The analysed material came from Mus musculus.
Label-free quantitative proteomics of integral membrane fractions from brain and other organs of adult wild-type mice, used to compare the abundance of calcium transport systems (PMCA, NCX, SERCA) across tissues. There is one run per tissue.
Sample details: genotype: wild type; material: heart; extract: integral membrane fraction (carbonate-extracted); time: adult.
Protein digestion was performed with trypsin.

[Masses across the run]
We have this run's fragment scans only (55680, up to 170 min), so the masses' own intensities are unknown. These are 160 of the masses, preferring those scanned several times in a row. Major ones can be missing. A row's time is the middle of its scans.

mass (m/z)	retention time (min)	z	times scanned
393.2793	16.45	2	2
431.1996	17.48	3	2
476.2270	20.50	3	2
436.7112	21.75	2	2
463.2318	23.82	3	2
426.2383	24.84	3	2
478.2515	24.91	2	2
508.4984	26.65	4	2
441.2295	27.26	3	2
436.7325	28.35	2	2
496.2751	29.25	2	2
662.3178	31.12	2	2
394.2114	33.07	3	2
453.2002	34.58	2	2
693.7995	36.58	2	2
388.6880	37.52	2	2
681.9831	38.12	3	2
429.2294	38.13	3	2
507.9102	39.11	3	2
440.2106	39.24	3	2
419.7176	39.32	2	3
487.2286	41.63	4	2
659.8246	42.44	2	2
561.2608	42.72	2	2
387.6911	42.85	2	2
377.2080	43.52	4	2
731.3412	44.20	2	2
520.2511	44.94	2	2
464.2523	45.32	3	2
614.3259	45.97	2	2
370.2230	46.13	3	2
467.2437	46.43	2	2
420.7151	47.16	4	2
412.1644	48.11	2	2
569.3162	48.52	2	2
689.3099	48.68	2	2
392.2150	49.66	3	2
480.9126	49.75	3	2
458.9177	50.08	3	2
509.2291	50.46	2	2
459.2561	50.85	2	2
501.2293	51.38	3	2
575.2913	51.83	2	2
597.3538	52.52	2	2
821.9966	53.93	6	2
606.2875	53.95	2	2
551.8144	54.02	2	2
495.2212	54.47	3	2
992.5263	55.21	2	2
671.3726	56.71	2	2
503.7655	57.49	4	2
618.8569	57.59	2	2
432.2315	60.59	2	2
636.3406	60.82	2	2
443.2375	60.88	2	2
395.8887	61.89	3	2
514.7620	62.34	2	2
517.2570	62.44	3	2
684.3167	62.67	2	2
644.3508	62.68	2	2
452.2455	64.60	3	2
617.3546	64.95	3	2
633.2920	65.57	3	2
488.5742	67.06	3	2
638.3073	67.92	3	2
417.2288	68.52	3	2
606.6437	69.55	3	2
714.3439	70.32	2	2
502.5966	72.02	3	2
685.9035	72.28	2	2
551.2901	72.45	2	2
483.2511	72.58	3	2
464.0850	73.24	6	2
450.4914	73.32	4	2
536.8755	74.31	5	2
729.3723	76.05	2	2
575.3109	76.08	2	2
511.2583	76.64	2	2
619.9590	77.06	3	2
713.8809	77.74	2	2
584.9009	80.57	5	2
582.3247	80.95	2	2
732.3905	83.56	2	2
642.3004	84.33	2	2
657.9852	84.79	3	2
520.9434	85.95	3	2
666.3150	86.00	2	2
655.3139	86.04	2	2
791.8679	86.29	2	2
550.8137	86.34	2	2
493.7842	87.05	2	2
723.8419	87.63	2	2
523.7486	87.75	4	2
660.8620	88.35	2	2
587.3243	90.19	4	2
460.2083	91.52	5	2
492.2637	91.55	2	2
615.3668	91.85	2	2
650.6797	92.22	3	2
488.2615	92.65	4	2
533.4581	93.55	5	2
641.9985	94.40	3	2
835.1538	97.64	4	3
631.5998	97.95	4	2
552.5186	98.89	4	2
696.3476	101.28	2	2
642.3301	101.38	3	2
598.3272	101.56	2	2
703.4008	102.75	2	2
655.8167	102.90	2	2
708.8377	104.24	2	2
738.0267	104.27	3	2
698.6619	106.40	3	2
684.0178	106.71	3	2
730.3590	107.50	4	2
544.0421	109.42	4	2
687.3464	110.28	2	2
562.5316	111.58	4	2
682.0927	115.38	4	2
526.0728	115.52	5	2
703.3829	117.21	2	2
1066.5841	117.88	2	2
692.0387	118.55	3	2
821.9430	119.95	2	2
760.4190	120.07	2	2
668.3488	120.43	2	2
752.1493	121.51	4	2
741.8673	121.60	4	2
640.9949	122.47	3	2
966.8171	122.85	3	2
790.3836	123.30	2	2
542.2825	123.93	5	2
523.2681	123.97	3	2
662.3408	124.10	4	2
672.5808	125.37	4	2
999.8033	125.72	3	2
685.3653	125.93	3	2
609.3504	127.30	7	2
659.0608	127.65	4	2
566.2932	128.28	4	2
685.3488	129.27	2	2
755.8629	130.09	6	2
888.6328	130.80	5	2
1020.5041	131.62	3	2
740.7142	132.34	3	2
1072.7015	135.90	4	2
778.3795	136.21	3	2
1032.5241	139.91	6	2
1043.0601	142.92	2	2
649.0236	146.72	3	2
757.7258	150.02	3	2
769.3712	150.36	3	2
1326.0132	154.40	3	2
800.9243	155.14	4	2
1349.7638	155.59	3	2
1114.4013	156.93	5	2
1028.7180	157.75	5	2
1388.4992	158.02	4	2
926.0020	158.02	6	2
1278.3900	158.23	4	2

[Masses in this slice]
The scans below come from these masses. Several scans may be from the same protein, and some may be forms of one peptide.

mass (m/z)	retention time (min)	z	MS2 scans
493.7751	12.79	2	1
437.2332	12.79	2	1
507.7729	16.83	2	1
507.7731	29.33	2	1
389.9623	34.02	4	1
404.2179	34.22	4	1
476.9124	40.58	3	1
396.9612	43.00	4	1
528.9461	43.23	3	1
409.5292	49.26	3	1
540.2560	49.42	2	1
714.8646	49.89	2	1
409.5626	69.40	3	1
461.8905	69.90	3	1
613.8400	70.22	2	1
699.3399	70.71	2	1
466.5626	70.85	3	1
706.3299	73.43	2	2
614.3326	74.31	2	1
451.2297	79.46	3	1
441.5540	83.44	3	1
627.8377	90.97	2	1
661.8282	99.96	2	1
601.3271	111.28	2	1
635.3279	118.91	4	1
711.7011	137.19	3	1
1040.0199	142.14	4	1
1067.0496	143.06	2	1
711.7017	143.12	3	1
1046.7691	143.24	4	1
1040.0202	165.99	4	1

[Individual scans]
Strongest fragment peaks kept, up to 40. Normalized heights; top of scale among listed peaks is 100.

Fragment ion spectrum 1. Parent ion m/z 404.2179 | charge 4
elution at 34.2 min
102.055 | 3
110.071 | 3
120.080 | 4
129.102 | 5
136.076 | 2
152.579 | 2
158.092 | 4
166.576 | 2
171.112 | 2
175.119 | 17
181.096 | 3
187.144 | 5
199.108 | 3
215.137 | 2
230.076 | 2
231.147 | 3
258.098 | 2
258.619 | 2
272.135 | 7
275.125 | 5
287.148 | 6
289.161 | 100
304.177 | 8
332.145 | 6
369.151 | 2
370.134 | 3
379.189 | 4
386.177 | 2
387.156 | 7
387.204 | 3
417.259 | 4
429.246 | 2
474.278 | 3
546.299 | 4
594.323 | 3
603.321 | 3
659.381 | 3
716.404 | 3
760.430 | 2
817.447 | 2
Plausible peptides:
1) HH[Carbamidomethyl]PSIQPTLEGGKR (0.25)
2) H[Carbamidomethyl]HPSIQPTLEGGKR (0.25)
3) [Carbamidomethyl]-HHPSIQPTLEGGKR (0.20)
Protein: Electron transfer flavoprotein-ubiquinone oxidoreductase, mitochondrial (Etfdh, Q921G7), if the peptide is right
Ion assignments (top candidate):
175.119 → y1 +R
417.259 → y4 +GGK
546.299 → y5 +E
659.381 → y6 +L
760.430 → y7 +T
429.246 → y8++ +P
332.145 → b2 +HH[Carbamidomethyl]
166.576 → b2++
258.619 → b4++ +PS
379.189 → b6++ +IQ
158.092 → y1-NH3
102.055 → immonium E
110.071 → immonium H

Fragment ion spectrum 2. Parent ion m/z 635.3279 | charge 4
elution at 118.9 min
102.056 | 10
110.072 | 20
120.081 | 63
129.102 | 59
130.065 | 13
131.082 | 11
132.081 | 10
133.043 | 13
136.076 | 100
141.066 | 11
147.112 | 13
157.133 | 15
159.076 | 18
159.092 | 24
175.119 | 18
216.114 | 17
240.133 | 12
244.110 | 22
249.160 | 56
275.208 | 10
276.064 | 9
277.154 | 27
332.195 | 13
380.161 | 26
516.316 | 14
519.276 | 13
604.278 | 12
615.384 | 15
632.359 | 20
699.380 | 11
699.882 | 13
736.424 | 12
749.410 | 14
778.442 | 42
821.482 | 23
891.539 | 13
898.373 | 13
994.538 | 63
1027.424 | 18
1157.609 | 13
Plausible peptides:
1) ASC[Carbamidomethyl]DAQTYGIGLKELWIIDEKK (0.90)
Protein: Electron transfer flavoprotein-ubiquinone oxidoreductase, mitochondrial (Etfdh, Q921G7)
Ion assignments:
147.112 → y1 +K
275.208 → y2 +K
519.276 → y4 +DE
632.359 → y5 +I
736.424 → y12++
821.482 → y14++ +GI
159.076 → b2 +AS
129.102 → y1-H2O
141.066 → b2-H2O
131.082 → a2
102.056 → immonium E
133.043 → immonium C(cam)
136.076 → immonium Y
159.092 → immonium W

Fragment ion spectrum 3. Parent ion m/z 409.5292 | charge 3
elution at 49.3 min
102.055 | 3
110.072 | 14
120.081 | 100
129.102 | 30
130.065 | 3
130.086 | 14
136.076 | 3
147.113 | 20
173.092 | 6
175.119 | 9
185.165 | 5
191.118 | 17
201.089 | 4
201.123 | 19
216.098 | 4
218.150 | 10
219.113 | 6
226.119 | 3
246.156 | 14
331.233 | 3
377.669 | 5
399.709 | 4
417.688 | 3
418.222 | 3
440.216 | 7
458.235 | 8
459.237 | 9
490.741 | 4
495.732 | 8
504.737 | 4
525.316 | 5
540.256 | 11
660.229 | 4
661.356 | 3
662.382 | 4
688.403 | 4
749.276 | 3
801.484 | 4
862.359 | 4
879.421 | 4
Plausible peptides:
1) FAEGC[Carbamidomethyl]HGHLAK (0.99)
Protein: Electron transfer flavoprotein-ubiquinone oxidoreductase, mitochondrial (Etfdh, Q921G7)
Ion assignments:
147.113 → y1 +K
218.150 → y2 +A
331.233 → y3 +L
525.316 → y5 +GH
879.421 → y8 +GC[Carbamidomethyl]H
440.216 → y8++
504.737 → y9++ +E
540.256 → y10++ +A
219.113 → b2 +FA
129.102 → y1-H2O
130.086 → y1-NH3
201.123 → y2-NH3
495.732 → y9-H2O++
191.118 → a2
173.092 → int. AE-CO
201.089 → int. AE
102.055 → immonium E
110.072 → immonium H
120.081 → immonium F

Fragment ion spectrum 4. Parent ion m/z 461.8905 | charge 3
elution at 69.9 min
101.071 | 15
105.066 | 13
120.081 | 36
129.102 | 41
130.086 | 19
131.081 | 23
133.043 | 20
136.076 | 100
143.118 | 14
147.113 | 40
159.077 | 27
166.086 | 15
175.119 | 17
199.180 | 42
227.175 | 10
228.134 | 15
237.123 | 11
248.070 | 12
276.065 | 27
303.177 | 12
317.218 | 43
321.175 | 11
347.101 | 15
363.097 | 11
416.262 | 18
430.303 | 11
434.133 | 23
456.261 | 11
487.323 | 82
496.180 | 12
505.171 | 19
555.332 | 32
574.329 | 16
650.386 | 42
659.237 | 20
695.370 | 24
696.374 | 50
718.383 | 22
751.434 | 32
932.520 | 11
Plausible peptides:
1) ASC[Carbamidomethyl]DAQTYGIGLK (0.99)
Protein: Electron transfer flavoprotein-ubiquinone oxidoreductase, mitochondrial (Etfdh, Q921G7)
Ion assignments:
147.113 → y1 +K
317.218 → y3 +GL
430.303 → y4 +I
487.323 → y5 +G
650.386 → y6 +Y
751.434 → y7 +T
159.077 → b2 +AS
434.133 → b4 +C[Carbamidomethyl]D
505.171 → b5 +A
129.102 → y1-H2O
130.086 → y1-NH3
932.520 → y9-H2O
131.081 → a2
228.134 → int. GIG
248.070 → int. SC[Carbamidomethyl]
276.065 → int. C[Carbamidomethyl]D
347.101 → int. C[Carbamidomethyl]DA
363.097 → int. SC[Carbamidomethyl]D
101.071 → immonium Q
133.043 → immonium C(cam)
136.076 → immonium Y
Apparently also in the isolation window: KPMVVLGSSALQR, 3+, precursor 462.60. Ions: y1 175.119, y2 303.177, y3 416.262, b4 456.261, b5 555.332, y5 574.329, y7 718.383

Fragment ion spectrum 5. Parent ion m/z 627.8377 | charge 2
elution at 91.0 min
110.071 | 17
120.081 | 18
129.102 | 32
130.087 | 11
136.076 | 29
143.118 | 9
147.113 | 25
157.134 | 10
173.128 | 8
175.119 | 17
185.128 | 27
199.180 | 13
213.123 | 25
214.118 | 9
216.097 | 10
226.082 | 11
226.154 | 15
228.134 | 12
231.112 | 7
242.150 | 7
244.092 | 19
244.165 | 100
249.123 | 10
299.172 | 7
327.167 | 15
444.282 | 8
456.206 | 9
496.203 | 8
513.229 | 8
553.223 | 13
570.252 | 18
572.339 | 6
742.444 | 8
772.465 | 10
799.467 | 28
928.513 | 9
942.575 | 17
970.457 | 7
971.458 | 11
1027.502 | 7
Plausible peptides:
1) [Formyl]-ALNEGGLQSIPK (0.90)
Protein: Electron transfer flavoprotein-ubiquinone oxidoreductase, mitochondrial (Etfdh, Q921G7)
Ion assignments:
147.113 → y1 +K
244.165 → y2 +P
444.282 → y4 +SI
572.339 → y5 +Q
742.444 → y7 +GL
799.467 → y8 +G
928.513 → y9 +E
213.123 → b2 +[Formyl]-AL
327.167 → b3 +N
456.206 → b4 +E
513.229 → b5 +G
570.252 → b6 +G
129.102 → y1-H2O
130.087 → y1-NH3
226.154 → y2-H2O
496.203 → b5-NH3
553.223 → b6-NH3
185.128 → a2
299.172 → a3
216.097 → int. QS
226.082 → int. NE-H2O
228.134 → int. LN
242.150 → int. LQ
244.092 → int. NE

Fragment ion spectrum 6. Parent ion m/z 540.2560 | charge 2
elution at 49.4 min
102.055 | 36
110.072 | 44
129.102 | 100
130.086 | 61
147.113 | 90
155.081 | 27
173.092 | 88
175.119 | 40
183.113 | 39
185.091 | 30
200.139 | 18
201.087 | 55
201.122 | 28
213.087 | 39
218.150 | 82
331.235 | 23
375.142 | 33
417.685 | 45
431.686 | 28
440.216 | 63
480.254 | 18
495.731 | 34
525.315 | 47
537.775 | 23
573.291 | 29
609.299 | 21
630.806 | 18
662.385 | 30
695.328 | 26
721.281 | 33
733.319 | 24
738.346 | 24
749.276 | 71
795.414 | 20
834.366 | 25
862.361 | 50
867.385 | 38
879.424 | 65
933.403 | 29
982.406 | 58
Against scan 3, this peptide measures about 147.07 Da lighter. Shared peaks include that scan's y1, y2, y3, y5, y8 and y8++.
Plausible peptides:
1) AEGC[Carbamidomethyl]HGHLAK (0.99)
Protein: Electron transfer flavoprotein-ubiquinone oxidoreductase, mitochondrial (Etfdh, Q921G7)
Ion assignments:
147.113 → y1 +K
218.150 → y2 +A
331.235 → y3 +L
525.315 → y5 +GH
879.424 → y8 +GC[Carbamidomethyl]H
440.216 → y8++
201.087 → b2 +AE
749.276 → b7
375.142 → b7++
862.361 → b8 +L
431.686 → b8++
933.403 → b9 +A
129.102 → y1-H2O
130.086 → y1-NH3
200.139 → y2-H2O
201.122 → y2-NH3
495.731 → y9-H2O++
173.092 → a2
721.281 → a7
834.366 → a8
102.055 → immonium E
110.072 → immonium H

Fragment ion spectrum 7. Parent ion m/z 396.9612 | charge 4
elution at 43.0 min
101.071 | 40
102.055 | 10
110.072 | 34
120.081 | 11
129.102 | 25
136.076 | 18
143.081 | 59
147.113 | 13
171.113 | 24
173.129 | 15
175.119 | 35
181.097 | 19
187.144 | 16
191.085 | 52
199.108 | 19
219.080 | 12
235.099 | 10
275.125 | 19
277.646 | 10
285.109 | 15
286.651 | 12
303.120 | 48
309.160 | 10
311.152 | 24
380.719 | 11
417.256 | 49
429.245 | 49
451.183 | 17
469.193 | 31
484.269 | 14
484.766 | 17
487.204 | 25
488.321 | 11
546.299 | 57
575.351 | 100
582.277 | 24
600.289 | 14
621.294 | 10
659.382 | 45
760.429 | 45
Plausible peptides:
1) [Formyl]-HHPSIQPTLEGGKR (0.80)
2) HHPS[Formyl]IQPTLEGGKR (0.10)
Protein: Electron transfer flavoprotein-ubiquinone oxidoreductase, mitochondrial (Etfdh, Q921G7)
Ion assignments (top candidate):
175.119 → y1 +R
417.256 → y4 +GGK
546.299 → y5 +E
659.382 → y6 +L
760.429 → y7 +T
380.719 → y7++
429.245 → y8++ +P
303.120 → b2 +[Formyl]-HH
487.204 → b4 +PS
600.289 → b5 +I
484.269 → y9-H2O++
484.766 → y9-NH3++
285.109 → b2-H2O
469.193 → b4-H2O
235.099 → b4-H2O++
582.277 → b5-H2O
275.125 → a2
171.113 → int. PT-CO
181.097 → int. PT-H2O
199.108 → int. PT
101.071 → immonium Q
102.055 → immonium E
110.072 → immonium H

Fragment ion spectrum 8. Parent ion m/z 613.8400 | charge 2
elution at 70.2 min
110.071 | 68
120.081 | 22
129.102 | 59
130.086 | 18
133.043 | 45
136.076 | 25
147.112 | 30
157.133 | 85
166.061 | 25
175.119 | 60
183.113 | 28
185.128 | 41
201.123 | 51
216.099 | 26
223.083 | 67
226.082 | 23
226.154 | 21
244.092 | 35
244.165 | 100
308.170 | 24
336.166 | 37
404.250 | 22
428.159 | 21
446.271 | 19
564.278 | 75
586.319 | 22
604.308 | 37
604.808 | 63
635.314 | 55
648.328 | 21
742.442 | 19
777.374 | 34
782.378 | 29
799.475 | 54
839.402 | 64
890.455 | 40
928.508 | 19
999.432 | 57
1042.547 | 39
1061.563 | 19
Against scan 5, this peptide measures about 28.00 Da lighter. Shared peaks include scan 5's y1, y2, y7 and y9. Shifted by that mass: that scan's b2 to 185.128.
Plausible peptides:
1) ALNEGGLQSIPK (0.99)
Protein: Electron transfer flavoprotein-ubiquinone oxidoreductase, mitochondrial (Etfdh, Q921G7)
Ion assignments:
147.112 → y1 +K
244.165 → y2 +P
742.442 → y7
928.508 → y9 +EG
1042.547 → y10 +N
185.128 → b2 +AL
129.102 → y1-H2O
130.086 → y1-NH3
226.154 → y2-H2O
157.133 → a2
226.082 → int. EGG-H2O
244.092 → int. EGG
Apparently also in the isolation window: EVC[Carbamidomethyl]GFAPYER, 2+, precursor 614.28. Ions: y1 175.119, y4 564.278, y5 635.314, y6 782.378, y7 839.402, y8 999.432

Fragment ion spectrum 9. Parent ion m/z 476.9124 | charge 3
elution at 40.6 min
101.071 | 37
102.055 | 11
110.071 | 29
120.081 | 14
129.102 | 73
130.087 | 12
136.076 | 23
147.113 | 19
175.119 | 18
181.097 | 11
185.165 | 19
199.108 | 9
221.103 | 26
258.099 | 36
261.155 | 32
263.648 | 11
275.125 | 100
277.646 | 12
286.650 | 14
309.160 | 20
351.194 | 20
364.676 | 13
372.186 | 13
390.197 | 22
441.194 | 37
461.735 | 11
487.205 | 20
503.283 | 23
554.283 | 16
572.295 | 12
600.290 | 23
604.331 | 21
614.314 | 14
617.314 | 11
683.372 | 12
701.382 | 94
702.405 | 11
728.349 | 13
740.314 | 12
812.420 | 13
Plausible peptides:
1) HHPS[Formyl]IQPTLEGGK (0.75)
Protein: Electron transfer flavoprotein-ubiquinone oxidoreductase, mitochondrial (Etfdh, Q921G7), if the peptide is right
Ion assignments:
147.113 → y1 +K
261.155 → y3 +GG
390.197 → y4 +E
503.283 → y5 +L
604.331 → y6 +T
701.382 → y7 +P
351.194 → y7++
275.125 → b2 +HH
487.205 → b4 +PS[Formyl]
600.290 → b5 +I
728.349 → b6 +Q
364.676 → b6++
129.102 → y1-H2O
130.087 → y1-NH3
372.186 → y4-H2O
683.372 → y7-H2O
812.420 → y8-NH3
572.295 → a5
181.097 → int. PT-H2O
199.108 → int. PT
101.071 → immonium Q
102.055 → immonium E
110.071 → immonium H

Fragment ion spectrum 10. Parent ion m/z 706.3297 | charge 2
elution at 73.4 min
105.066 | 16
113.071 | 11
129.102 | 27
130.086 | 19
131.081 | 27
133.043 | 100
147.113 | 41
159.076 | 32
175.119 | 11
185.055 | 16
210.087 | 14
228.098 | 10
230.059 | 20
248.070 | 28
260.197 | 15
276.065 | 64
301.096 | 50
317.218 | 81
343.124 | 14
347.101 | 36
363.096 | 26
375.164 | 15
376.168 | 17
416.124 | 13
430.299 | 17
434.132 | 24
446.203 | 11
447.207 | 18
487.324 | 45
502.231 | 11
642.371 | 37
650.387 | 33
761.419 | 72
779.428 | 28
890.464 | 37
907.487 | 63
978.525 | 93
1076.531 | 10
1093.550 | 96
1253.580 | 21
Against scan 4, the neutral mass is about 28.00 Da heavier. The peaks in common include scan 4's b2, b4, y1, y3, y4, y5 and y6. Shifted by that mass: that scan's y7 to 779.428.
Plausible peptides:
1) ASC[Carbamidomethyl]DAQT[Formyl]YGIGLK (0.90)
Protein: Electron transfer flavoprotein-ubiquinone oxidoreductase, mitochondrial (Etfdh, Q921G7)
Ion assignments:
147.113 → y1 +K
260.197 → y2 +L
317.218 → y3 +G
430.299 → y4 +I
487.324 → y5 +G
650.387 → y6 +Y
779.428 → y7 +T[Formyl]
907.487 → y8 +Q
978.525 → y9 +A
1093.550 → y10 +D
1253.580 → y11 +C[Carbamidomethyl]
159.076 → b2 +AS
434.132 → b4 +C[Carbamidomethyl]D
129.102 → y1-H2O
130.086 → y1-NH3
761.419 → y7-H2O
890.464 → y8-NH3
1076.531 → y10-NH3
301.096 → b3-H2O
416.124 → b4-H2O
131.081 → a2
230.059 → int. SC[Carbamidomethyl]-H2O
248.070 → int. SC[Carbamidomethyl]
276.065 → int. C[Carbamidomethyl]D
347.101 → int. C[Carbamidomethyl]DA
363.096 → int. SC[Carbamidomethyl]D
133.043 → immonium C(cam)

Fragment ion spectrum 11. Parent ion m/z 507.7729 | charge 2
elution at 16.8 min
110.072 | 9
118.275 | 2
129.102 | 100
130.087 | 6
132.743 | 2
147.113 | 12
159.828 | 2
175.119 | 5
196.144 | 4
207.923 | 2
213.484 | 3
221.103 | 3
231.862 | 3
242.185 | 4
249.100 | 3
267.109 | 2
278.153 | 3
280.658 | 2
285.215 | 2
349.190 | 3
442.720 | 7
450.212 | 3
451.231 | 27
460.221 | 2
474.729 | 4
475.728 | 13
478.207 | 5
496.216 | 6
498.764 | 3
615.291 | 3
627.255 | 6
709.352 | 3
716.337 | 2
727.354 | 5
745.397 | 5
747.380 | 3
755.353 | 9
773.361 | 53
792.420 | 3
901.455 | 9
Plausible peptides:
1) IKGTHT[Formyl]AMK (0.90)
Protein: Electron transfer flavoprotein-ubiquinone oxidoreductase, mitochondrial (Etfdh, Q921G7)
Ion assignments:
147.113 → y1 +K
278.153 → y2 +M
349.190 → y3 +A
615.291 → y5 +HT[Formyl]
716.337 → y6 +T
773.361 → y7 +G
901.455 → y8 +K
451.231 → y8++
242.185 → b2 +IK
129.102 → y1-H2O
130.087 → y1-NH3
460.221 → y4-H2O
755.353 → y7-H2O
442.720 → y8-NH3++
498.764 → precursor-H2O++
249.100 → int. HT[Formyl]-H2O
267.109 → int. HT[Formyl]
110.072 → immonium H

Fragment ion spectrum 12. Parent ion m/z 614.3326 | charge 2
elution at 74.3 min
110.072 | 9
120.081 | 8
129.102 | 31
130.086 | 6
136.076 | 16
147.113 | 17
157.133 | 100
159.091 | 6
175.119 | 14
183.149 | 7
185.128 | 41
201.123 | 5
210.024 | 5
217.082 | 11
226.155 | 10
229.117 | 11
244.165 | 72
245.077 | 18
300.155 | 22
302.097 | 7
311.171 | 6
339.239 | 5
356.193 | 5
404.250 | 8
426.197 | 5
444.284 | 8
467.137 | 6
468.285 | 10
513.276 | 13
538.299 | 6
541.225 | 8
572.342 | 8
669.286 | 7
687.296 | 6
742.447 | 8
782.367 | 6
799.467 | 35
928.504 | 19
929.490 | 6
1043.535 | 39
Against scan 8, the neutral mass is about 0.99 Da heavier. The peaks in common include that scan's b2, y1, y2, y7 and y9. Shifted by that mass: that scan's y10 to 1043.535.
Plausible peptides:
1) ALN[Deamidated]EGGLQSIPK (0.99)
Protein: Electron transfer flavoprotein-ubiquinone oxidoreductase, mitochondrial (Etfdh, Q921G7)
Ion assignments:
147.113 → y1 +K
244.165 → y2 +P
444.284 → y4 +SI
572.342 → y5 +Q
742.447 → y7 +GL
799.467 → y8 +G
928.504 → y9 +E
1043.535 → y10 +N[Deamidated]
185.128 → b2 +AL
300.155 → b3 +N[Deamidated]
129.102 → y1-H2O
130.086 → y1-NH3
226.155 → y2-H2O
339.239 → y3-H2O
157.133 → a2
201.123 → int. SI
217.082 → int. N[Deamidated]E-CO
229.117 → int. LN[Deamidated]
245.077 → int. N[Deamidated]E
302.097 → int. N[Deamidated]EG
356.193 → int. GGLQ

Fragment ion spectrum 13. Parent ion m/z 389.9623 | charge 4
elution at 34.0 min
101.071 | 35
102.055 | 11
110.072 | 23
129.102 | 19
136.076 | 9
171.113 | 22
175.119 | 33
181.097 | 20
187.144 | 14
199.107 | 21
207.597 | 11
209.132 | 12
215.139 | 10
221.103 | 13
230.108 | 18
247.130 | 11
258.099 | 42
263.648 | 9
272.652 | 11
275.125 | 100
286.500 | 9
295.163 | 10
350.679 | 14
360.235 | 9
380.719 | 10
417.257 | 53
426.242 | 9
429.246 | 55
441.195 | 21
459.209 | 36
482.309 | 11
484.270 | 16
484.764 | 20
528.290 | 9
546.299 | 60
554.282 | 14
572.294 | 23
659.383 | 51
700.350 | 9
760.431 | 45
Plausible peptides:
1) HHPSIQPTLEGGKR (0.99)
Protein: Electron transfer flavoprotein-ubiquinone oxidoreductase, mitochondrial (Etfdh, Q921G7)
Ion assignments:
175.119 → y1 +R
360.235 → y3 +GK
417.257 → y4 +G
209.132 → y4++
546.299 → y5 +E
659.383 → y6 +L
760.431 → y7 +T
380.719 → y7++
429.246 → y8++ +P
286.500 → y8+++
275.125 → b2 +HH
459.209 → b4 +PS
230.108 → b4++
572.294 → b5 +I
700.350 → b6 +Q
350.679 → b6++
528.290 → y5-H2O
484.270 → y9-H2O++
484.764 → y9-NH3++
441.195 → b4-H2O
221.103 → b4-H2O++
554.282 → b5-H2O
247.130 → a2
171.113 → int. PT-CO
181.097 → int. PT-H2O
187.144 → int. TL-CO
199.107 → int. PT
215.139 → int. TL
101.071 → immonium Q
102.055 → immonium E
110.072 → immonium H

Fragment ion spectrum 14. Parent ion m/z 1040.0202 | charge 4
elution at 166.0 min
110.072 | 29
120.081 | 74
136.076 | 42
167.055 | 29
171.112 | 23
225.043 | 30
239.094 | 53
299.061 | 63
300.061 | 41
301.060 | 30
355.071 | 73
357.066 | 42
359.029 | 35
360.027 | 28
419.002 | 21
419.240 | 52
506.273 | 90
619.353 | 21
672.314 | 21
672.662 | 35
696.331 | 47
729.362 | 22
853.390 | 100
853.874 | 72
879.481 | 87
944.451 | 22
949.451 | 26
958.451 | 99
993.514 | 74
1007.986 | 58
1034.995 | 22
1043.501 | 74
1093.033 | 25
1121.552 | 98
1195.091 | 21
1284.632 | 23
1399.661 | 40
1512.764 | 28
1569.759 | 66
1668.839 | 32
Plausible peptides:
1) HTYGGSFLYHLNEGEPLVAVGFVVGLDYQNPYLSPFR selected as M+1 (0.90)
Protein: Electron transfer flavoprotein-ubiquinone oxidoreductase, mitochondrial (Etfdh, Q921G7)
Ion assignments:
419.240 → y3 +PFR
506.273 → y4 +S
619.353 → y5 +L
879.481 → y7 +PY
993.514 → y8 +N
1121.552 → y9 +Q
1284.632 → y10 +Y
1399.661 → y11 +D
1512.764 → y12 +L
1569.759 → y13 +G
1668.839 → y14 +V
853.390 → b15++
958.451 → b17++ +PL
1007.986 → b18++ +V
672.314 → b18+++
1043.501 → b19++ +A
1093.033 → b20++ +V
1195.091 → b22++ +GF
949.451 → b17-H2O++
1034.995 → b19-NH3++
171.112 → int. VA
110.072 → immonium H
120.081 → immonium F
136.076 → immonium Y

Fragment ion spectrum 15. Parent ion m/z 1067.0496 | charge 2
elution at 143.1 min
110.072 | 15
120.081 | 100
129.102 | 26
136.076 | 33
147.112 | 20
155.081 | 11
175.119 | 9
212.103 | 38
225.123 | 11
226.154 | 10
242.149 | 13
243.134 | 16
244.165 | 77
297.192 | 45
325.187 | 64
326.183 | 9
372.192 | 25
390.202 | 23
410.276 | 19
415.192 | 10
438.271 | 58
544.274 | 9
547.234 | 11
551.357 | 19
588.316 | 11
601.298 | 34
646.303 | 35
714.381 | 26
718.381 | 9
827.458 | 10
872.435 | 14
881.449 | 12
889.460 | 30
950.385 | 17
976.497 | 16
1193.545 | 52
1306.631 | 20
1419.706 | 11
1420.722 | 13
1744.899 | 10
Plausible peptides:
1) [Formyl]-LTFPGGLLIGC[Carbamidomethyl]SPGFMNVPK (0.65)
2) LT[Formyl]FPGGLLIGC[Carbamidomethyl]SPGFMNVPK (0.20)
Protein: Electron transfer flavoprotein-ubiquinone oxidoreductase, mitochondrial (Etfdh, Q921G7)
Ion assignments (top candidate):
147.112 → y1 +K
244.165 → y2 +P
588.316 → y5 +MNV
889.460 → y8 +PGF
976.497 → y9 +S
1193.545 → y11 +GC[Carbamidomethyl]
1306.631 → y12 +I
1419.706 → y13 +L
243.134 → b2 +[Formyl]-LT
390.202 → b3 +F
544.274 → b5 +PG
601.298 → b6 +G
714.381 → b7 +L
827.458 → b8 +L
129.102 → y1-H2O
226.154 → y2-H2O
225.123 → b2-H2O
372.192 → b3-H2O
155.081 → int. PG
212.103 → int. PGG
325.187 → int. PGGL
438.271 → int. PGGLL
547.234 → int. PGFMN
551.357 → int. PGGLLI
646.303 → int. PGFMNV
120.081 → immonium F
1420.722 → y13 13C

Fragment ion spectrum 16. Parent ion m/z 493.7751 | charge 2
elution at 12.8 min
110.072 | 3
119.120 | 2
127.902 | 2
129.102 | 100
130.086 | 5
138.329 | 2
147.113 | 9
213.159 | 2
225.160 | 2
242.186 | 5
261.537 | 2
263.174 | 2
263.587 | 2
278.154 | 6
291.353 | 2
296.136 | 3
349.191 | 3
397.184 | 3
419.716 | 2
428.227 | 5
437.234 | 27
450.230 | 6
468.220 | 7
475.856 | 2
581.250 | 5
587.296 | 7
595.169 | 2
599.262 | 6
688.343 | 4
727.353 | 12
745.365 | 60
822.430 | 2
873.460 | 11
Relative to scan 11, the neutral mass is about 28.00 Da lighter. Shared peaks include that scan's b2, y1, y2 and y3. Moved by the same mass, divided by the ion's charge: that scan's y5 to 587.296, y6 to 688.343, y7 to 745.365, y8 to 873.460, y8++ to 437.234.
Plausible peptides:
1) IKGTHTAMK (0.99)
Protein: Electron transfer flavoprotein-ubiquinone oxidoreductase, mitochondrial (Etfdh, Q921G7)
Ion assignments:
147.113 → y1 +K
278.154 → y2 +M
349.191 → y3 +A
587.296 → y5 +HT
688.343 → y6 +T
745.365 → y7 +G
873.460 → y8 +K
437.234 → y8++
242.186 → b2 +IK
129.102 → y1-H2O
130.086 → y1-NH3
727.353 → y7-H2O
428.227 → y8-H2O++
225.160 → b2-NH3
822.430 → b8-H2O
296.136 → int. GTH
397.184 → int. GTHT
110.072 → immonium H

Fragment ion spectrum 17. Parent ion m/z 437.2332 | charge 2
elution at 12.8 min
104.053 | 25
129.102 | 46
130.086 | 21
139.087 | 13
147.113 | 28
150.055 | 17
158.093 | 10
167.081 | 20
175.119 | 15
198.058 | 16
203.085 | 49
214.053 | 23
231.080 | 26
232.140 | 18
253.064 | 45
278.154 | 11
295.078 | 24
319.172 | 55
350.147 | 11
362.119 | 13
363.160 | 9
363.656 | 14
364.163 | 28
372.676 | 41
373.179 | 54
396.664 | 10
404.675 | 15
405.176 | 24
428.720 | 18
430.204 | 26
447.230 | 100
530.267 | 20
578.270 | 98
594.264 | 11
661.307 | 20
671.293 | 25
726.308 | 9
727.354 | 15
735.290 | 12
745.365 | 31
Against scan 16, this peptide measures about 113.08 Da lighter. Recurring here: scan 16's y1, y2 and y7.
Plausible peptides:
1) KGTHTAMK (0.60)
Protein: Electron transfer flavoprotein-ubiquinone oxidoreductase, mitochondrial (Etfdh, Q921G7), if the peptide is right
Ion assignments:
147.113 → y1 +K
278.154 → y2 +M
745.365 → y7
727.354 → b7
129.102 → y1-H2O
130.086 → y1-NH3
428.720 → precursor-NH3++
104.053 → immonium M

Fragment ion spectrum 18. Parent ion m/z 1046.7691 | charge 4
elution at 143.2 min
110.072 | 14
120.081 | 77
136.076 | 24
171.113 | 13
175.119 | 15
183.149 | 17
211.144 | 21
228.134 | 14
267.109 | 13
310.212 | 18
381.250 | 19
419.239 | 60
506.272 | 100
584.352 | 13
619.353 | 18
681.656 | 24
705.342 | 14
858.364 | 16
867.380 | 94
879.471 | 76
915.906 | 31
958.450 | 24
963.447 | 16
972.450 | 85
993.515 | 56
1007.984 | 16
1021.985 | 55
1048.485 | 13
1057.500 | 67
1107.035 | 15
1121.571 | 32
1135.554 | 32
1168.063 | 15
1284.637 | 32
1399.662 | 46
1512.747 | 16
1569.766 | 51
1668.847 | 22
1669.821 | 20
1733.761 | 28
Plausible peptides:
1) HT[Formyl]YGGSFLYHLNEGEPLVAVGFVVGLDYQNPYLSPFR (0.70)
2) HTYGGS[Formyl]FLYHLNEGEPLVAVGFVVGLDYQNPYLSPFR (0.05)
Protein: Electron transfer flavoprotein-ubiquinone oxidoreductase, mitochondrial (Etfdh, Q921G7), if the peptide is right
Ion assignments (top candidate):
175.119 → y1 +R
419.239 → y3 +PF
506.272 → y4 +S
619.353 → y5 +L
879.471 → y7 +PY
993.515 → y8 +N
1121.571 → y9 +Q
1284.637 → y10 +Y
1399.662 → y11 +D
1512.747 → y12 +L
1569.766 → y13 +G
1668.847 → y14 +V
267.109 → b2 +HT[Formyl]
1733.761 → b15
867.380 → b15++
915.906 → b16++ +P
972.450 → b17++ +L
1021.985 → b18++ +V
681.656 → b18+++
1057.500 → b19++ +A
705.342 → b19+++
1107.035 → b20++ +V
1135.554 → b21++ +G
963.447 → b17-H2O++
171.113 → int. VA
183.149 → int. PL-CO
211.144 → int. PL
228.134 → int. LN
310.212 → int. PLV
381.250 → int. PLVA
110.072 → immonium H
120.081 → immonium F
136.076 → immonium Y

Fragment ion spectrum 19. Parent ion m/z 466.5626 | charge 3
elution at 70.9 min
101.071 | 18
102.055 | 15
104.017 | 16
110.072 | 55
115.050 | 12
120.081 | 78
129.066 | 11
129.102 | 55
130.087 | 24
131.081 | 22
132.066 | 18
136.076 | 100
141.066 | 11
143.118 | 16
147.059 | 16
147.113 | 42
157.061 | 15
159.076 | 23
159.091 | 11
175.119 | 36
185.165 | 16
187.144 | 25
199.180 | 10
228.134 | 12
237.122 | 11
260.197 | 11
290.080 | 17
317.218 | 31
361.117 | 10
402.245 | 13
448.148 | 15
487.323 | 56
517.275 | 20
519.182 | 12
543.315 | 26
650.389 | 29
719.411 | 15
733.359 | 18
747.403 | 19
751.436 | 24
Plausible peptides: no reliable match

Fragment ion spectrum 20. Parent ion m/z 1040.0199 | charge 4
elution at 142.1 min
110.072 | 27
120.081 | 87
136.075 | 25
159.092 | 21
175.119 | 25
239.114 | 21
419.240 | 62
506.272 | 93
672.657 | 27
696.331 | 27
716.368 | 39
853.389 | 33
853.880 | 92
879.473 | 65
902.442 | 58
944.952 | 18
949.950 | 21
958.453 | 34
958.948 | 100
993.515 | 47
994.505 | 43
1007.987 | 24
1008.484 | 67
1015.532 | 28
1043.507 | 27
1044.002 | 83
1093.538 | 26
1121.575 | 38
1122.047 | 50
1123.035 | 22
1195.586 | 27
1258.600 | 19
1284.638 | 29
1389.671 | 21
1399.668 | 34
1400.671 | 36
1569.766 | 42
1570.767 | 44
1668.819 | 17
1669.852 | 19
Plausible peptides:
1) HTYGGSFLYHLN[Deamidated]EGEPLVAVGFVVGLDYQNPYLSPFR (0.85)
Protein: Electron transfer flavoprotein-ubiquinone oxidoreductase, mitochondrial (Etfdh, Q921G7)
Ion assignments:
175.119 → y1 +R
419.240 → y3 +PF
506.272 → y4 +S
879.473 → y7 +PYL
993.515 → y8 +N
1121.575 → y9 +Q
1284.638 → y10 +Y
1399.668 → y11 +D
1569.766 → y13 +GL
1668.819 → y14 +V
239.114 → b2 +HT
696.331 → b12++
853.880 → b15++ +EGE
958.948 → b17++ +PL
1008.484 → b18++ +V
672.657 → b18+++
1044.002 → b19++ +A
1093.538 → b20++ +V
1122.047 → b21++ +G
1195.586 → b22++ +F
1258.600 → b11-H2O
949.950 → b17-H2O++
110.072 → immonium H
120.081 → immonium F
136.075 → immonium Y
1400.671 → y11 13C
1570.767 → y13 13C

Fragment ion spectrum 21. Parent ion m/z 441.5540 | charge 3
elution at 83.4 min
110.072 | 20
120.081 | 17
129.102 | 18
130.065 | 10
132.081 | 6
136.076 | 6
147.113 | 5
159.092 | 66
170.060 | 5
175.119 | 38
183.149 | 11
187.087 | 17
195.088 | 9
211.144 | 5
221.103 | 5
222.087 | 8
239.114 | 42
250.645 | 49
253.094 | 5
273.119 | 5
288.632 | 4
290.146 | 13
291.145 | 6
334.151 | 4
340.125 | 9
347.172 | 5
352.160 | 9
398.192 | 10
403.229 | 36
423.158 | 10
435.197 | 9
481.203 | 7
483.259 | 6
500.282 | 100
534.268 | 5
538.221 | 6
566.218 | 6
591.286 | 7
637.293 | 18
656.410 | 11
Plausible peptides:
1) VDHT[Formyl]VGWPLDR (0.75)
2) [Formyl]-VDHTVGWPLDR (0.10)
Protein: Electron transfer flavoprotein-ubiquinone oxidoreductase, mitochondrial (Etfdh, Q921G7)
Ion assignments (top candidate):
175.119 → y1 +R
290.146 → y2 +D
403.229 → y3 +L
500.282 → y4 +P
250.645 → y4++
352.160 → b3 +VDH
481.203 → b4 +T[Formyl]
637.293 → b6 +VG
273.119 → y2-NH3
483.259 → y4-NH3
334.151 → b3-H2O
183.149 → int. PL-CO
211.144 → int. PL
253.094 → int. DH
110.072 → immonium H
159.092 → immonium W

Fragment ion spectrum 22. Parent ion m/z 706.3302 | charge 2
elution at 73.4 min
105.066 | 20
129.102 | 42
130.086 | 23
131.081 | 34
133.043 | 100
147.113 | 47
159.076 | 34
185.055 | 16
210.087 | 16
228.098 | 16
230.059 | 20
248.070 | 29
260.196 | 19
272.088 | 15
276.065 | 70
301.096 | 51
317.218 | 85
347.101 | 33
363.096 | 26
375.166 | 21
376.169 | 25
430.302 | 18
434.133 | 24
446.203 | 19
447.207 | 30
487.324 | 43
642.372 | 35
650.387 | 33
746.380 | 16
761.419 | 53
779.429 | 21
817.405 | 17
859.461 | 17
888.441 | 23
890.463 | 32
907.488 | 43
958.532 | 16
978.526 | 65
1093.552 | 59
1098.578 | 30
Same precursor as scan 10 and at about the same time. The peaks in common include that scan's y3, y4, y5, y6, y7, y8, y9 and y10.
Plausible peptides:
1) ASC[Carbamidomethyl]DAQT[Formyl]YGIGLK (0.90)
Protein: Electron transfer flavoprotein-ubiquinone oxidoreductase, mitochondrial (Etfdh, Q921G7)
Ion assignments:
147.113 → y1 +K
260.196 → y2 +L
317.218 → y3 +G
430.302 → y4 +I
487.324 → y5 +G
650.387 → y6 +Y
779.429 → y7 +T[Formyl]
907.488 → y8 +Q
978.526 → y9 +A
1093.552 → y10 +D
159.076 → b2 +AS
434.133 → b4 +C[Carbamidomethyl]D
129.102 → y1-H2O
130.086 → y1-NH3
761.419 → y7-H2O
890.463 → y8-NH3
301.096 → b3-H2O
131.081 → a2
230.059 → int. SC[Carbamidomethyl]-H2O
248.070 → int. SC[Carbamidomethyl]
276.065 → int. C[Carbamidomethyl]D
347.101 → int. C[Carbamidomethyl]DA
363.096 → int. SC[Carbamidomethyl]D
133.043 → immonium C(cam)

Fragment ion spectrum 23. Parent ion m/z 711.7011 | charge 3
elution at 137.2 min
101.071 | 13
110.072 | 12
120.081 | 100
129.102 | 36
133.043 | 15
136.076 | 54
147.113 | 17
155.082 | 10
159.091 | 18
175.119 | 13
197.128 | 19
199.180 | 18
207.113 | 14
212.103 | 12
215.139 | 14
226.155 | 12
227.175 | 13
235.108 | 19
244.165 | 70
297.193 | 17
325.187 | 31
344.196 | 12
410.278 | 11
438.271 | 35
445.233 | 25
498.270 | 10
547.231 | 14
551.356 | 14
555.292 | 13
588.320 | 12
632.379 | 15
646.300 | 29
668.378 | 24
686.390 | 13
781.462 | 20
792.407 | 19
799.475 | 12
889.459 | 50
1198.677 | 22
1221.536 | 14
Plausible peptides: unassigned

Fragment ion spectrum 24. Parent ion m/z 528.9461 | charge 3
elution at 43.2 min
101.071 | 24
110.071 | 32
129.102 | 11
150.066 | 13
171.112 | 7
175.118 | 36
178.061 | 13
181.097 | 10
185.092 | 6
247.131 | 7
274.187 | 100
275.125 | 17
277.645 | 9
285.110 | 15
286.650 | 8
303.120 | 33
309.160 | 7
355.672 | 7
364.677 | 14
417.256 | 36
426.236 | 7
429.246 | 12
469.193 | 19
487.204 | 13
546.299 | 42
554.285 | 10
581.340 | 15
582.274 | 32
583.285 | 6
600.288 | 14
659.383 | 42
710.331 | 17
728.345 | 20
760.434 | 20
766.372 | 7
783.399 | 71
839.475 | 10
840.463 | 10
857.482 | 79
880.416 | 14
Compared with scan 13, this peptide measures about 28.00 Da heavier. The peaks in common include that scan's y1, y4, y5, y6, y7 and y8++. Moved by the same mass, divided by the ion's charge: that scan's b2 to 303.120, b4 to 487.204, b5 to 600.288, b6 to 728.345, b6++ to 364.677.
Plausible peptides:
1) [Formyl]-HHPSIQPTLEGGKR (0.80)
2) HHPS[Formyl]IQPTLEGGKR (0.05)
Protein: Electron transfer flavoprotein-ubiquinone oxidoreductase, mitochondrial (Etfdh, Q921G7)
Ion assignments (top candidate):
175.118 → y1 +R
417.256 → y4 +GGK
546.299 → y5 +E
659.383 → y6 +L
760.434 → y7 +T
857.482 → y8 +P
429.246 → y8++
303.120 → b2 +[Formyl]-HH
487.204 → b4 +PS
600.288 → b5 +I
728.345 → b6 +Q
364.677 → b6++
839.475 → y8-H2O
840.463 → y8-NH3
285.110 → b2-H2O
469.193 → b4-H2O
582.274 → b5-H2O
710.331 → b6-H2O
355.672 → b6-H2O++
275.125 → a2
185.092 → int. PS
426.236 → int. PSIQ
101.071 → immonium Q
110.071 → immonium H

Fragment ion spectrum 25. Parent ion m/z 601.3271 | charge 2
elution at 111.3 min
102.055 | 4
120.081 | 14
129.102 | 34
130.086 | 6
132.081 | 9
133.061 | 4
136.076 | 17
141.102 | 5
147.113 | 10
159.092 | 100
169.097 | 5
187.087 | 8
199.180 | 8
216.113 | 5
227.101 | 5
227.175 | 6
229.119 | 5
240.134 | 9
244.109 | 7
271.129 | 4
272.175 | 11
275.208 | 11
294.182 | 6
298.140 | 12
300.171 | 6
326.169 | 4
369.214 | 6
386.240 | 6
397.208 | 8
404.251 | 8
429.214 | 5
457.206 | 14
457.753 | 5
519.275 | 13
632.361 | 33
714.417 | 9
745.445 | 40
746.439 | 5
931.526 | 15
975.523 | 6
Against scan 2, the neutral mass is about 1336.64 Da lighter. The peaks in common include that scan's y1, y2, y4 and y5.
Plausible peptides:
1) [Formyl]-ELWIIDEKK (0.90)
Protein: Electron transfer flavoprotein-ubiquinone oxidoreductase, mitochondrial (Etfdh, Q921G7)
Ion assignments:
147.113 → y1 +K
275.208 → y2 +K
404.251 → y3 +E
519.275 → y4 +D
632.361 → y5 +I
745.445 → y6 +I
931.526 → y7 +W
271.129 → b2 +[Formyl]-EL
457.206 → b3 +W
129.102 → y1-H2O
130.086 → y1-NH3
386.240 → y3-H2O
457.753 → y7-NH3++
429.214 → a3
199.180 → int. II-CO
227.175 → int. II
229.119 → int. ID
272.175 → int. LW-CO
300.171 → int. LW
102.055 → immonium E
159.092 → immonium W

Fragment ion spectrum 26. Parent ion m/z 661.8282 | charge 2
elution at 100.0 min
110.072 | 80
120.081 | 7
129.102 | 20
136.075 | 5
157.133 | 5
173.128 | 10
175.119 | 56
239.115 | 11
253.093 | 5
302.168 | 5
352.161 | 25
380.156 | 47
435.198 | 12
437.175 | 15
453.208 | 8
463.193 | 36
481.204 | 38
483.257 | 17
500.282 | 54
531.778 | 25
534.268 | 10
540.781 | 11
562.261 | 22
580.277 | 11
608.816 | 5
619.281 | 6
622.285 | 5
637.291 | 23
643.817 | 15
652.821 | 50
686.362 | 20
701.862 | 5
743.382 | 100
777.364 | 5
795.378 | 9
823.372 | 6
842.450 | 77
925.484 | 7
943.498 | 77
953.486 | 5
Plausible peptides:
1) [Formyl]-VDHTVGWPLDR (0.90)
Protein: Electron transfer flavoprotein-ubiquinone oxidoreductase, mitochondrial (Etfdh, Q921G7)
Ion assignments:
175.119 → y1 +R
500.282 → y4 +PLD
686.362 → y5 +W
743.382 → y6 +G
842.450 → y7 +V
943.498 → y8 +T
540.781 → y9++ +H
380.156 → b3 +[Formyl]-VDH
481.204 → b4 +T
580.277 → b5 +V
637.291 → b6 +G
823.372 → b7 +W
483.257 → y4-NH3
925.484 → y8-H2O
531.778 → y9-H2O++
463.193 → b4-H2O
562.261 → b5-H2O
619.281 → b6-H2O
352.161 → a3
453.208 → a4
795.378 → a7
652.821 → precursor-H2O++
239.115 → int. HT
253.093 → int. DH
110.072 → immonium H

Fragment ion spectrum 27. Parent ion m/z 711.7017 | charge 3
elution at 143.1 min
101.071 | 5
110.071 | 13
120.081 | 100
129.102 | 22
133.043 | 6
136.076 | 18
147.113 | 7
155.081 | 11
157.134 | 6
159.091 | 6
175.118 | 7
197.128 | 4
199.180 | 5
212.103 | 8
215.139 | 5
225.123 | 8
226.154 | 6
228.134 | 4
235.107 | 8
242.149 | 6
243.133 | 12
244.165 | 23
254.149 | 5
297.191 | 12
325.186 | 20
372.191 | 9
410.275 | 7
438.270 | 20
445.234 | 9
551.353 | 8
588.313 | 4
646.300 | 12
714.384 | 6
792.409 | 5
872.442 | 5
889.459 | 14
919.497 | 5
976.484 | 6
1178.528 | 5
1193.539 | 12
Plausible peptides:
1) [Formyl]-LTFPGGLLIGC[Carbamidomethyl]SPGFMNVPK (0.65)
2) LT[Formyl]FPGGLLIGC[Carbamidomethyl]SPGFMNVPK (0.25)
Protein: Electron transfer flavoprotein-ubiquinone oxidoreductase, mitochondrial (Etfdh, Q921G7)
Ion assignments (top candidate):
147.113 → y1 +K
244.165 → y2 +P
588.313 → y5 +MNV
792.409 → y7 +GF
889.459 → y8 +P
445.234 → y8++
976.484 → y9 +S
1193.539 → y11 +GC[Carbamidomethyl]
872.442 → y17++
243.133 → b2 +[Formyl]-LT
714.384 → b7
129.102 → y1-H2O
226.154 → y2-H2O
225.123 → b2-H2O
372.191 → b3-H2O
215.139 → a2
155.081 → int. PG
197.128 → int. VP
212.103 → int. PGG
228.134 → int. GGL
325.186 → int. PGGL
438.270 → int. PGGLL
551.353 → int. PGGLLI
646.300 → int. PGFMNV
120.081 → immonium F
133.043 → immonium C(cam)

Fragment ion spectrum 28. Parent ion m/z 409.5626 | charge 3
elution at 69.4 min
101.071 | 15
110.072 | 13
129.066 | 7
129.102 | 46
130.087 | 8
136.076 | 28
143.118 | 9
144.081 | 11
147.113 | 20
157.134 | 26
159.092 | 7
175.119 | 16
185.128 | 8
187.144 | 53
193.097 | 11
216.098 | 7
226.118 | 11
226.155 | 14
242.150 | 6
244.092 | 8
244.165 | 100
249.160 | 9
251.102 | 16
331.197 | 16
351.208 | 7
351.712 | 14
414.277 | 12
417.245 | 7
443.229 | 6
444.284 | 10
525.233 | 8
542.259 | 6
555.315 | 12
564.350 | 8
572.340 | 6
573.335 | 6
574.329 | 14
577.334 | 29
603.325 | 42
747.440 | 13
The same neutral mass as scan 8, at another charge. Shared peaks include scan 8's b2, y1 and y2.
Plausible peptides:
1) ALNEGGLQSIPK (0.99)
Protein: Electron transfer flavoprotein-ubiquinone oxidoreductase, mitochondrial (Etfdh, Q921G7)
Ion assignments:
147.113 → y1 +K
244.165 → y2 +P
444.284 → y4 +SI
572.340 → y5 +Q
185.128 → b2 +AL
542.259 → b6
129.102 → y1-H2O
130.087 → y1-NH3
226.155 → y2-H2O
555.315 → y5-NH3
525.233 → b6-NH3
157.134 → a2
244.092 → int. EGG
101.071 → immonium Q

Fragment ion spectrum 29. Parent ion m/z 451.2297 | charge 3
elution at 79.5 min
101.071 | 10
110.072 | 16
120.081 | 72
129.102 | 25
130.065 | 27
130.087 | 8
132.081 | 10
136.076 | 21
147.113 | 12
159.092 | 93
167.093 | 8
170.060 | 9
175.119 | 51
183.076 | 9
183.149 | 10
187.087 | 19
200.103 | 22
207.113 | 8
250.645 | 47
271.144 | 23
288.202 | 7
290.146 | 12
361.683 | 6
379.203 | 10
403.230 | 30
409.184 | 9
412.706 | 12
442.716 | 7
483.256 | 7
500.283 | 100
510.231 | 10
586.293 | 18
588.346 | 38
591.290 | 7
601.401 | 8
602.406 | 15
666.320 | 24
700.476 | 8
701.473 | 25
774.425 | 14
Relative to scan 26, the neutral mass is about 29.03 Da heavier. Shared peaks include scan 26's y1 and y4. Moved by the same mass: scan 26's b3 to 409.184, b4 to 510.231, b6 to 666.320.
Plausible peptides:
1) VDH[Carbamidomethyl]TVGWPLDR (0.50)
2) [Carbamidomethyl]-VDHTVGWPLDR (0.20)
3) VD[Carbamidomethyl]HTVGWPLDR (0.05)
Protein: Electron transfer flavoprotein-ubiquinone oxidoreductase, mitochondrial (Etfdh, Q921G7), if the peptide is right
Ion assignments (top candidate):
175.119 → y1 +R
290.146 → y2 +D
403.230 → y3 +L
500.283 → y4 +P
250.645 → y4++
409.184 → b3 +VDH[Carbamidomethyl]
510.231 → b4 +T
666.320 → b6 +VG
483.256 → y4-NH3
591.290 → b5-H2O
110.072 → immonium H
159.092 → immonium W

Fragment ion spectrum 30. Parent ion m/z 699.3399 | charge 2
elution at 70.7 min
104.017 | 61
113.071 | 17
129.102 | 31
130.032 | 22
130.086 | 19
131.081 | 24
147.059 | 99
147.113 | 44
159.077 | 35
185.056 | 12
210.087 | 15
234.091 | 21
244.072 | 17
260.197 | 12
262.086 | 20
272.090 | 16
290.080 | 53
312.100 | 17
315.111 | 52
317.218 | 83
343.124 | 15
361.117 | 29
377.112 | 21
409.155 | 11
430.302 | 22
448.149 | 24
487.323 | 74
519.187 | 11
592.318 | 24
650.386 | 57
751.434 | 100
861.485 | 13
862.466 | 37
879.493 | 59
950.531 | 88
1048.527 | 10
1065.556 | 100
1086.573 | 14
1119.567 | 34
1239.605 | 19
Against scan 4, the neutral mass is about 14.02 Da heavier. Shared peaks include scan 4's b2, y1, y3, y4, y5, y6 and y7. Moved by the same mass: that scan's b4 to 448.149, b5 to 519.187.
Plausible peptides:
1) ASC[Propionamide]DAQTYGIGLK (0.75)
Protein: Electron transfer flavoprotein-ubiquinone oxidoreductase, mitochondrial (Etfdh, Q921G7), if the peptide is right
Ion assignments:
147.113 → y1 +K
260.197 → y2 +L
317.218 → y3 +G
430.302 → y4 +I
487.323 → y5 +G
650.386 → y6 +Y
751.434 → y7 +T
879.493 → y8 +Q
950.531 → y9 +A
1065.556 → y10 +D
1239.605 → y11 +C[Propionamide]
159.077 → b2 +AS
448.149 → b4 +C[Propionamide]D
519.187 → b5 +A
129.102 → y1-H2O
130.086 → y1-NH3
861.485 → y8-H2O
862.466 → y8-NH3
1048.527 → y10-NH3
315.111 → b3-H2O
131.081 → a2
234.091 → int. SC[Propionamide]-CO
244.072 → int. SC[Propionamide]-H2O
262.086 → int. SC[Propionamide]
290.080 → int. C[Propionamide]D
361.117 → int. C[Propionamide]DA
377.112 → int. SC[Propionamide]D

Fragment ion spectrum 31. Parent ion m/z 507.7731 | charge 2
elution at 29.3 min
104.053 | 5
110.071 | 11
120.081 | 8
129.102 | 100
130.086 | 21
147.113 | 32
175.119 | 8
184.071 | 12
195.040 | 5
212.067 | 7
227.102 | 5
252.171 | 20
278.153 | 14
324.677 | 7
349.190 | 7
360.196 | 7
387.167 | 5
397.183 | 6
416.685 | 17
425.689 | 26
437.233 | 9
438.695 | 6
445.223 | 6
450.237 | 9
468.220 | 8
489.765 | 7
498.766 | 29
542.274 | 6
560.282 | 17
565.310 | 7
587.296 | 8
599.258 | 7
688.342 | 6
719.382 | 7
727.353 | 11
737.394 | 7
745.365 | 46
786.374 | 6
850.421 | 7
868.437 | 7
Same precursor as scan 11, but 12 min later. A modification may sit on another residue here, which would move the fragments between the two sites. The peaks in common include scan 11's y1, y2 and y3.
Plausible peptides:
1) [Formyl]-IKGTHTAMK (0.90)
Protein: Electron transfer flavoprotein-ubiquinone oxidoreductase, mitochondrial (Etfdh, Q921G7)
Ion assignments:
147.113 → y1 +K
278.153 → y2 +M
349.190 → y3 +A
450.237 → y4 +T
587.296 → y5 +H
688.342 → y6 +T
745.365 → y7 +G
437.233 → y8++ +K
565.310 → b5
737.394 → b7 +TA
868.437 → b8 +M
129.102 → y1-H2O
130.086 → y1-NH3
727.353 → y7-H2O
252.171 → b2-H2O
324.677 → b6-H2O++
719.382 → b7-H2O
360.196 → b7-H2O++
850.421 → b8-H2O
498.766 → precursor-H2O++
397.183 → int. GTHT
104.053 → immonium M
110.071 → immonium H

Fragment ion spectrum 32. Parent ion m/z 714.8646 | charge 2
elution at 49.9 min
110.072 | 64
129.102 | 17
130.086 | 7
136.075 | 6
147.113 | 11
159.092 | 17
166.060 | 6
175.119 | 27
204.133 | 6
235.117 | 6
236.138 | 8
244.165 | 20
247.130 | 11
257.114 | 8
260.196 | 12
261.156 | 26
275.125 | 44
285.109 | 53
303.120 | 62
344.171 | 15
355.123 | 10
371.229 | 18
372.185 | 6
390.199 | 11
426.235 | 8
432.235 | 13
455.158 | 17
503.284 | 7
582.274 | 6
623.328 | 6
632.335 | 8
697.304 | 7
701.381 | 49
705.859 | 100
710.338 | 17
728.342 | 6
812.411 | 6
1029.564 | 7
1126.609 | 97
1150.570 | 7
Plausible peptides:
1) [Formyl]-HHPSIQPTLEGGK (0.85)
Protein: Electron transfer flavoprotein-ubiquinone oxidoreductase, mitochondrial (Etfdh, Q921G7)
Ion assignments:
147.113 → y1 +K
204.133 → y2 +G
261.156 → y3 +G
390.199 → y4 +E
503.284 → y5 +L
701.381 → y7 +PT
1029.564 → y10 +SIQ
1126.609 → y11 +P
632.335 → y12++ +H
166.060 → b1 +[Formyl]-H
303.120 → b2 +H
728.342 → b6
129.102 → y1-H2O
130.086 → y1-NH3
812.411 → y8-NH3
623.328 → y12-H2O++
285.109 → b2-H2O
582.274 → b5-H2O
710.338 → b6-H2O
1150.570 → b10-H2O
275.125 → a2
372.185 → a3
705.859 → precursor-H2O++
235.117 → int. HP
426.235 → int. PSIQ
110.072 → immonium H

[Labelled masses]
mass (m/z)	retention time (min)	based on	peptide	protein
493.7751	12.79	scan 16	IKGTHTAMK	Etfdh
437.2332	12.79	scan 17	KGTHTAMK (uncertain)	Etfdh, if the peptide is right
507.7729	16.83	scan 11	IKGTHT[Formyl]AMK	Etfdh
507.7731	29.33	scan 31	[Formyl]-IKGTHTAMK	Etfdh
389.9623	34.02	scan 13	HHPSIQPTLEGGKR	Etfdh
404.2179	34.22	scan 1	HH[Carbamidomethyl]PSIQPTLEGGKR (only a guess)	Etfdh, if the peptide is right
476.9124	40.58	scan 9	HHPS[Formyl]IQPTLEGGK (uncertain)	Etfdh, if the peptide is right
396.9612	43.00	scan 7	[Formyl]-HHPSIQPTLEGGKR (site uncertain)	Etfdh
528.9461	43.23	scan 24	[Formyl]-HHPSIQPTLEGGKR (site uncertain)	Etfdh
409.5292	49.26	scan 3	FAEGC[Carbamidomethyl]HGHLAK	Etfdh
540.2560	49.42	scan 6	AEGC[Carbamidomethyl]HGHLAK	Etfdh
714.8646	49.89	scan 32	[Formyl]-HHPSIQPTLEGGK	Etfdh
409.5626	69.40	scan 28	ALNEGGLQSIPK	Etfdh
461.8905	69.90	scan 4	ASC[Carbamidomethyl]DAQTYGIGLK	Etfdh
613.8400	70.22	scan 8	ALNEGGLQSIPK	Etfdh
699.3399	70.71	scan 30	ASC[Propionamide]DAQTYGIGLK (uncertain)	Etfdh, if the peptide is right
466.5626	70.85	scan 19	unassigned	-
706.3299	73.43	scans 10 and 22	ASC[Carbamidomethyl]DAQT[Formyl]YGIGLK	Etfdh
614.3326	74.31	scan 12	ALN[Deamidated]EGGLQSIPK	Etfdh
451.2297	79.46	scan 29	VDH[Carbamidomethyl]TVGWPLDR (uncertain)	Etfdh, if the peptide is right
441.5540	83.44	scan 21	VDHT[Formyl]VGWPLDR (site uncertain)	Etfdh
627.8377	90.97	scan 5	[Formyl]-ALNEGGLQSIPK	Etfdh
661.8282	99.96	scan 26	[Formyl]-VDHTVGWPLDR	Etfdh
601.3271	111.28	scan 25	[Formyl]-ELWIIDEKK	Etfdh
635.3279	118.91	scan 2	ASC[Carbamidomethyl]DAQTYGIGLKELWIIDEKK	Etfdh
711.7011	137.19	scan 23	unassigned	-
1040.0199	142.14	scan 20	HTYGGSFLYHLN[Deamidated]EGEPLVAVGFVVGLDYQNPYLSPFR	Etfdh
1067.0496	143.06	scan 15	[Formyl]-LTFPGGLLIGC[Carbamidomethyl]SPGFMNVPK (site uncertain)	Etfdh
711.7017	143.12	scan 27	[Formyl]-LTFPGGLLIGC[Carbamidomethyl]SPGFMNVPK (site uncertain)	Etfdh
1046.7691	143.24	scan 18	HT[Formyl]YGGSFLYHLNEGEPLVAVGFVVGLDYQNPYLSPFR (uncertain)	Etfdh, if the peptide is right
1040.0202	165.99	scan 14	HTYGGSFLYHLNEGEPLVAVGFVVGLDYQNPYLSPFR selected as M+1	Etfdh

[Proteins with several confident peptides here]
- Scans 2, 3, 4, 5, 6, 7, 8, 10, 11, 12, 13, 14, 15, 16, 20, 21, 22, 24, 25, 26, 27, 28, 31 and 32: 12 peptides of Electron transfer flavoprotein-ubiquinone oxidoreductase, mitochondrial (Etfdh, Q921G7). These scans cover residues 243-253, 263-284, 290-337, 344-357 and 364-404 of its 616 residues. Scans 1, 9, 17, 18, 29 and 30 may belong here too.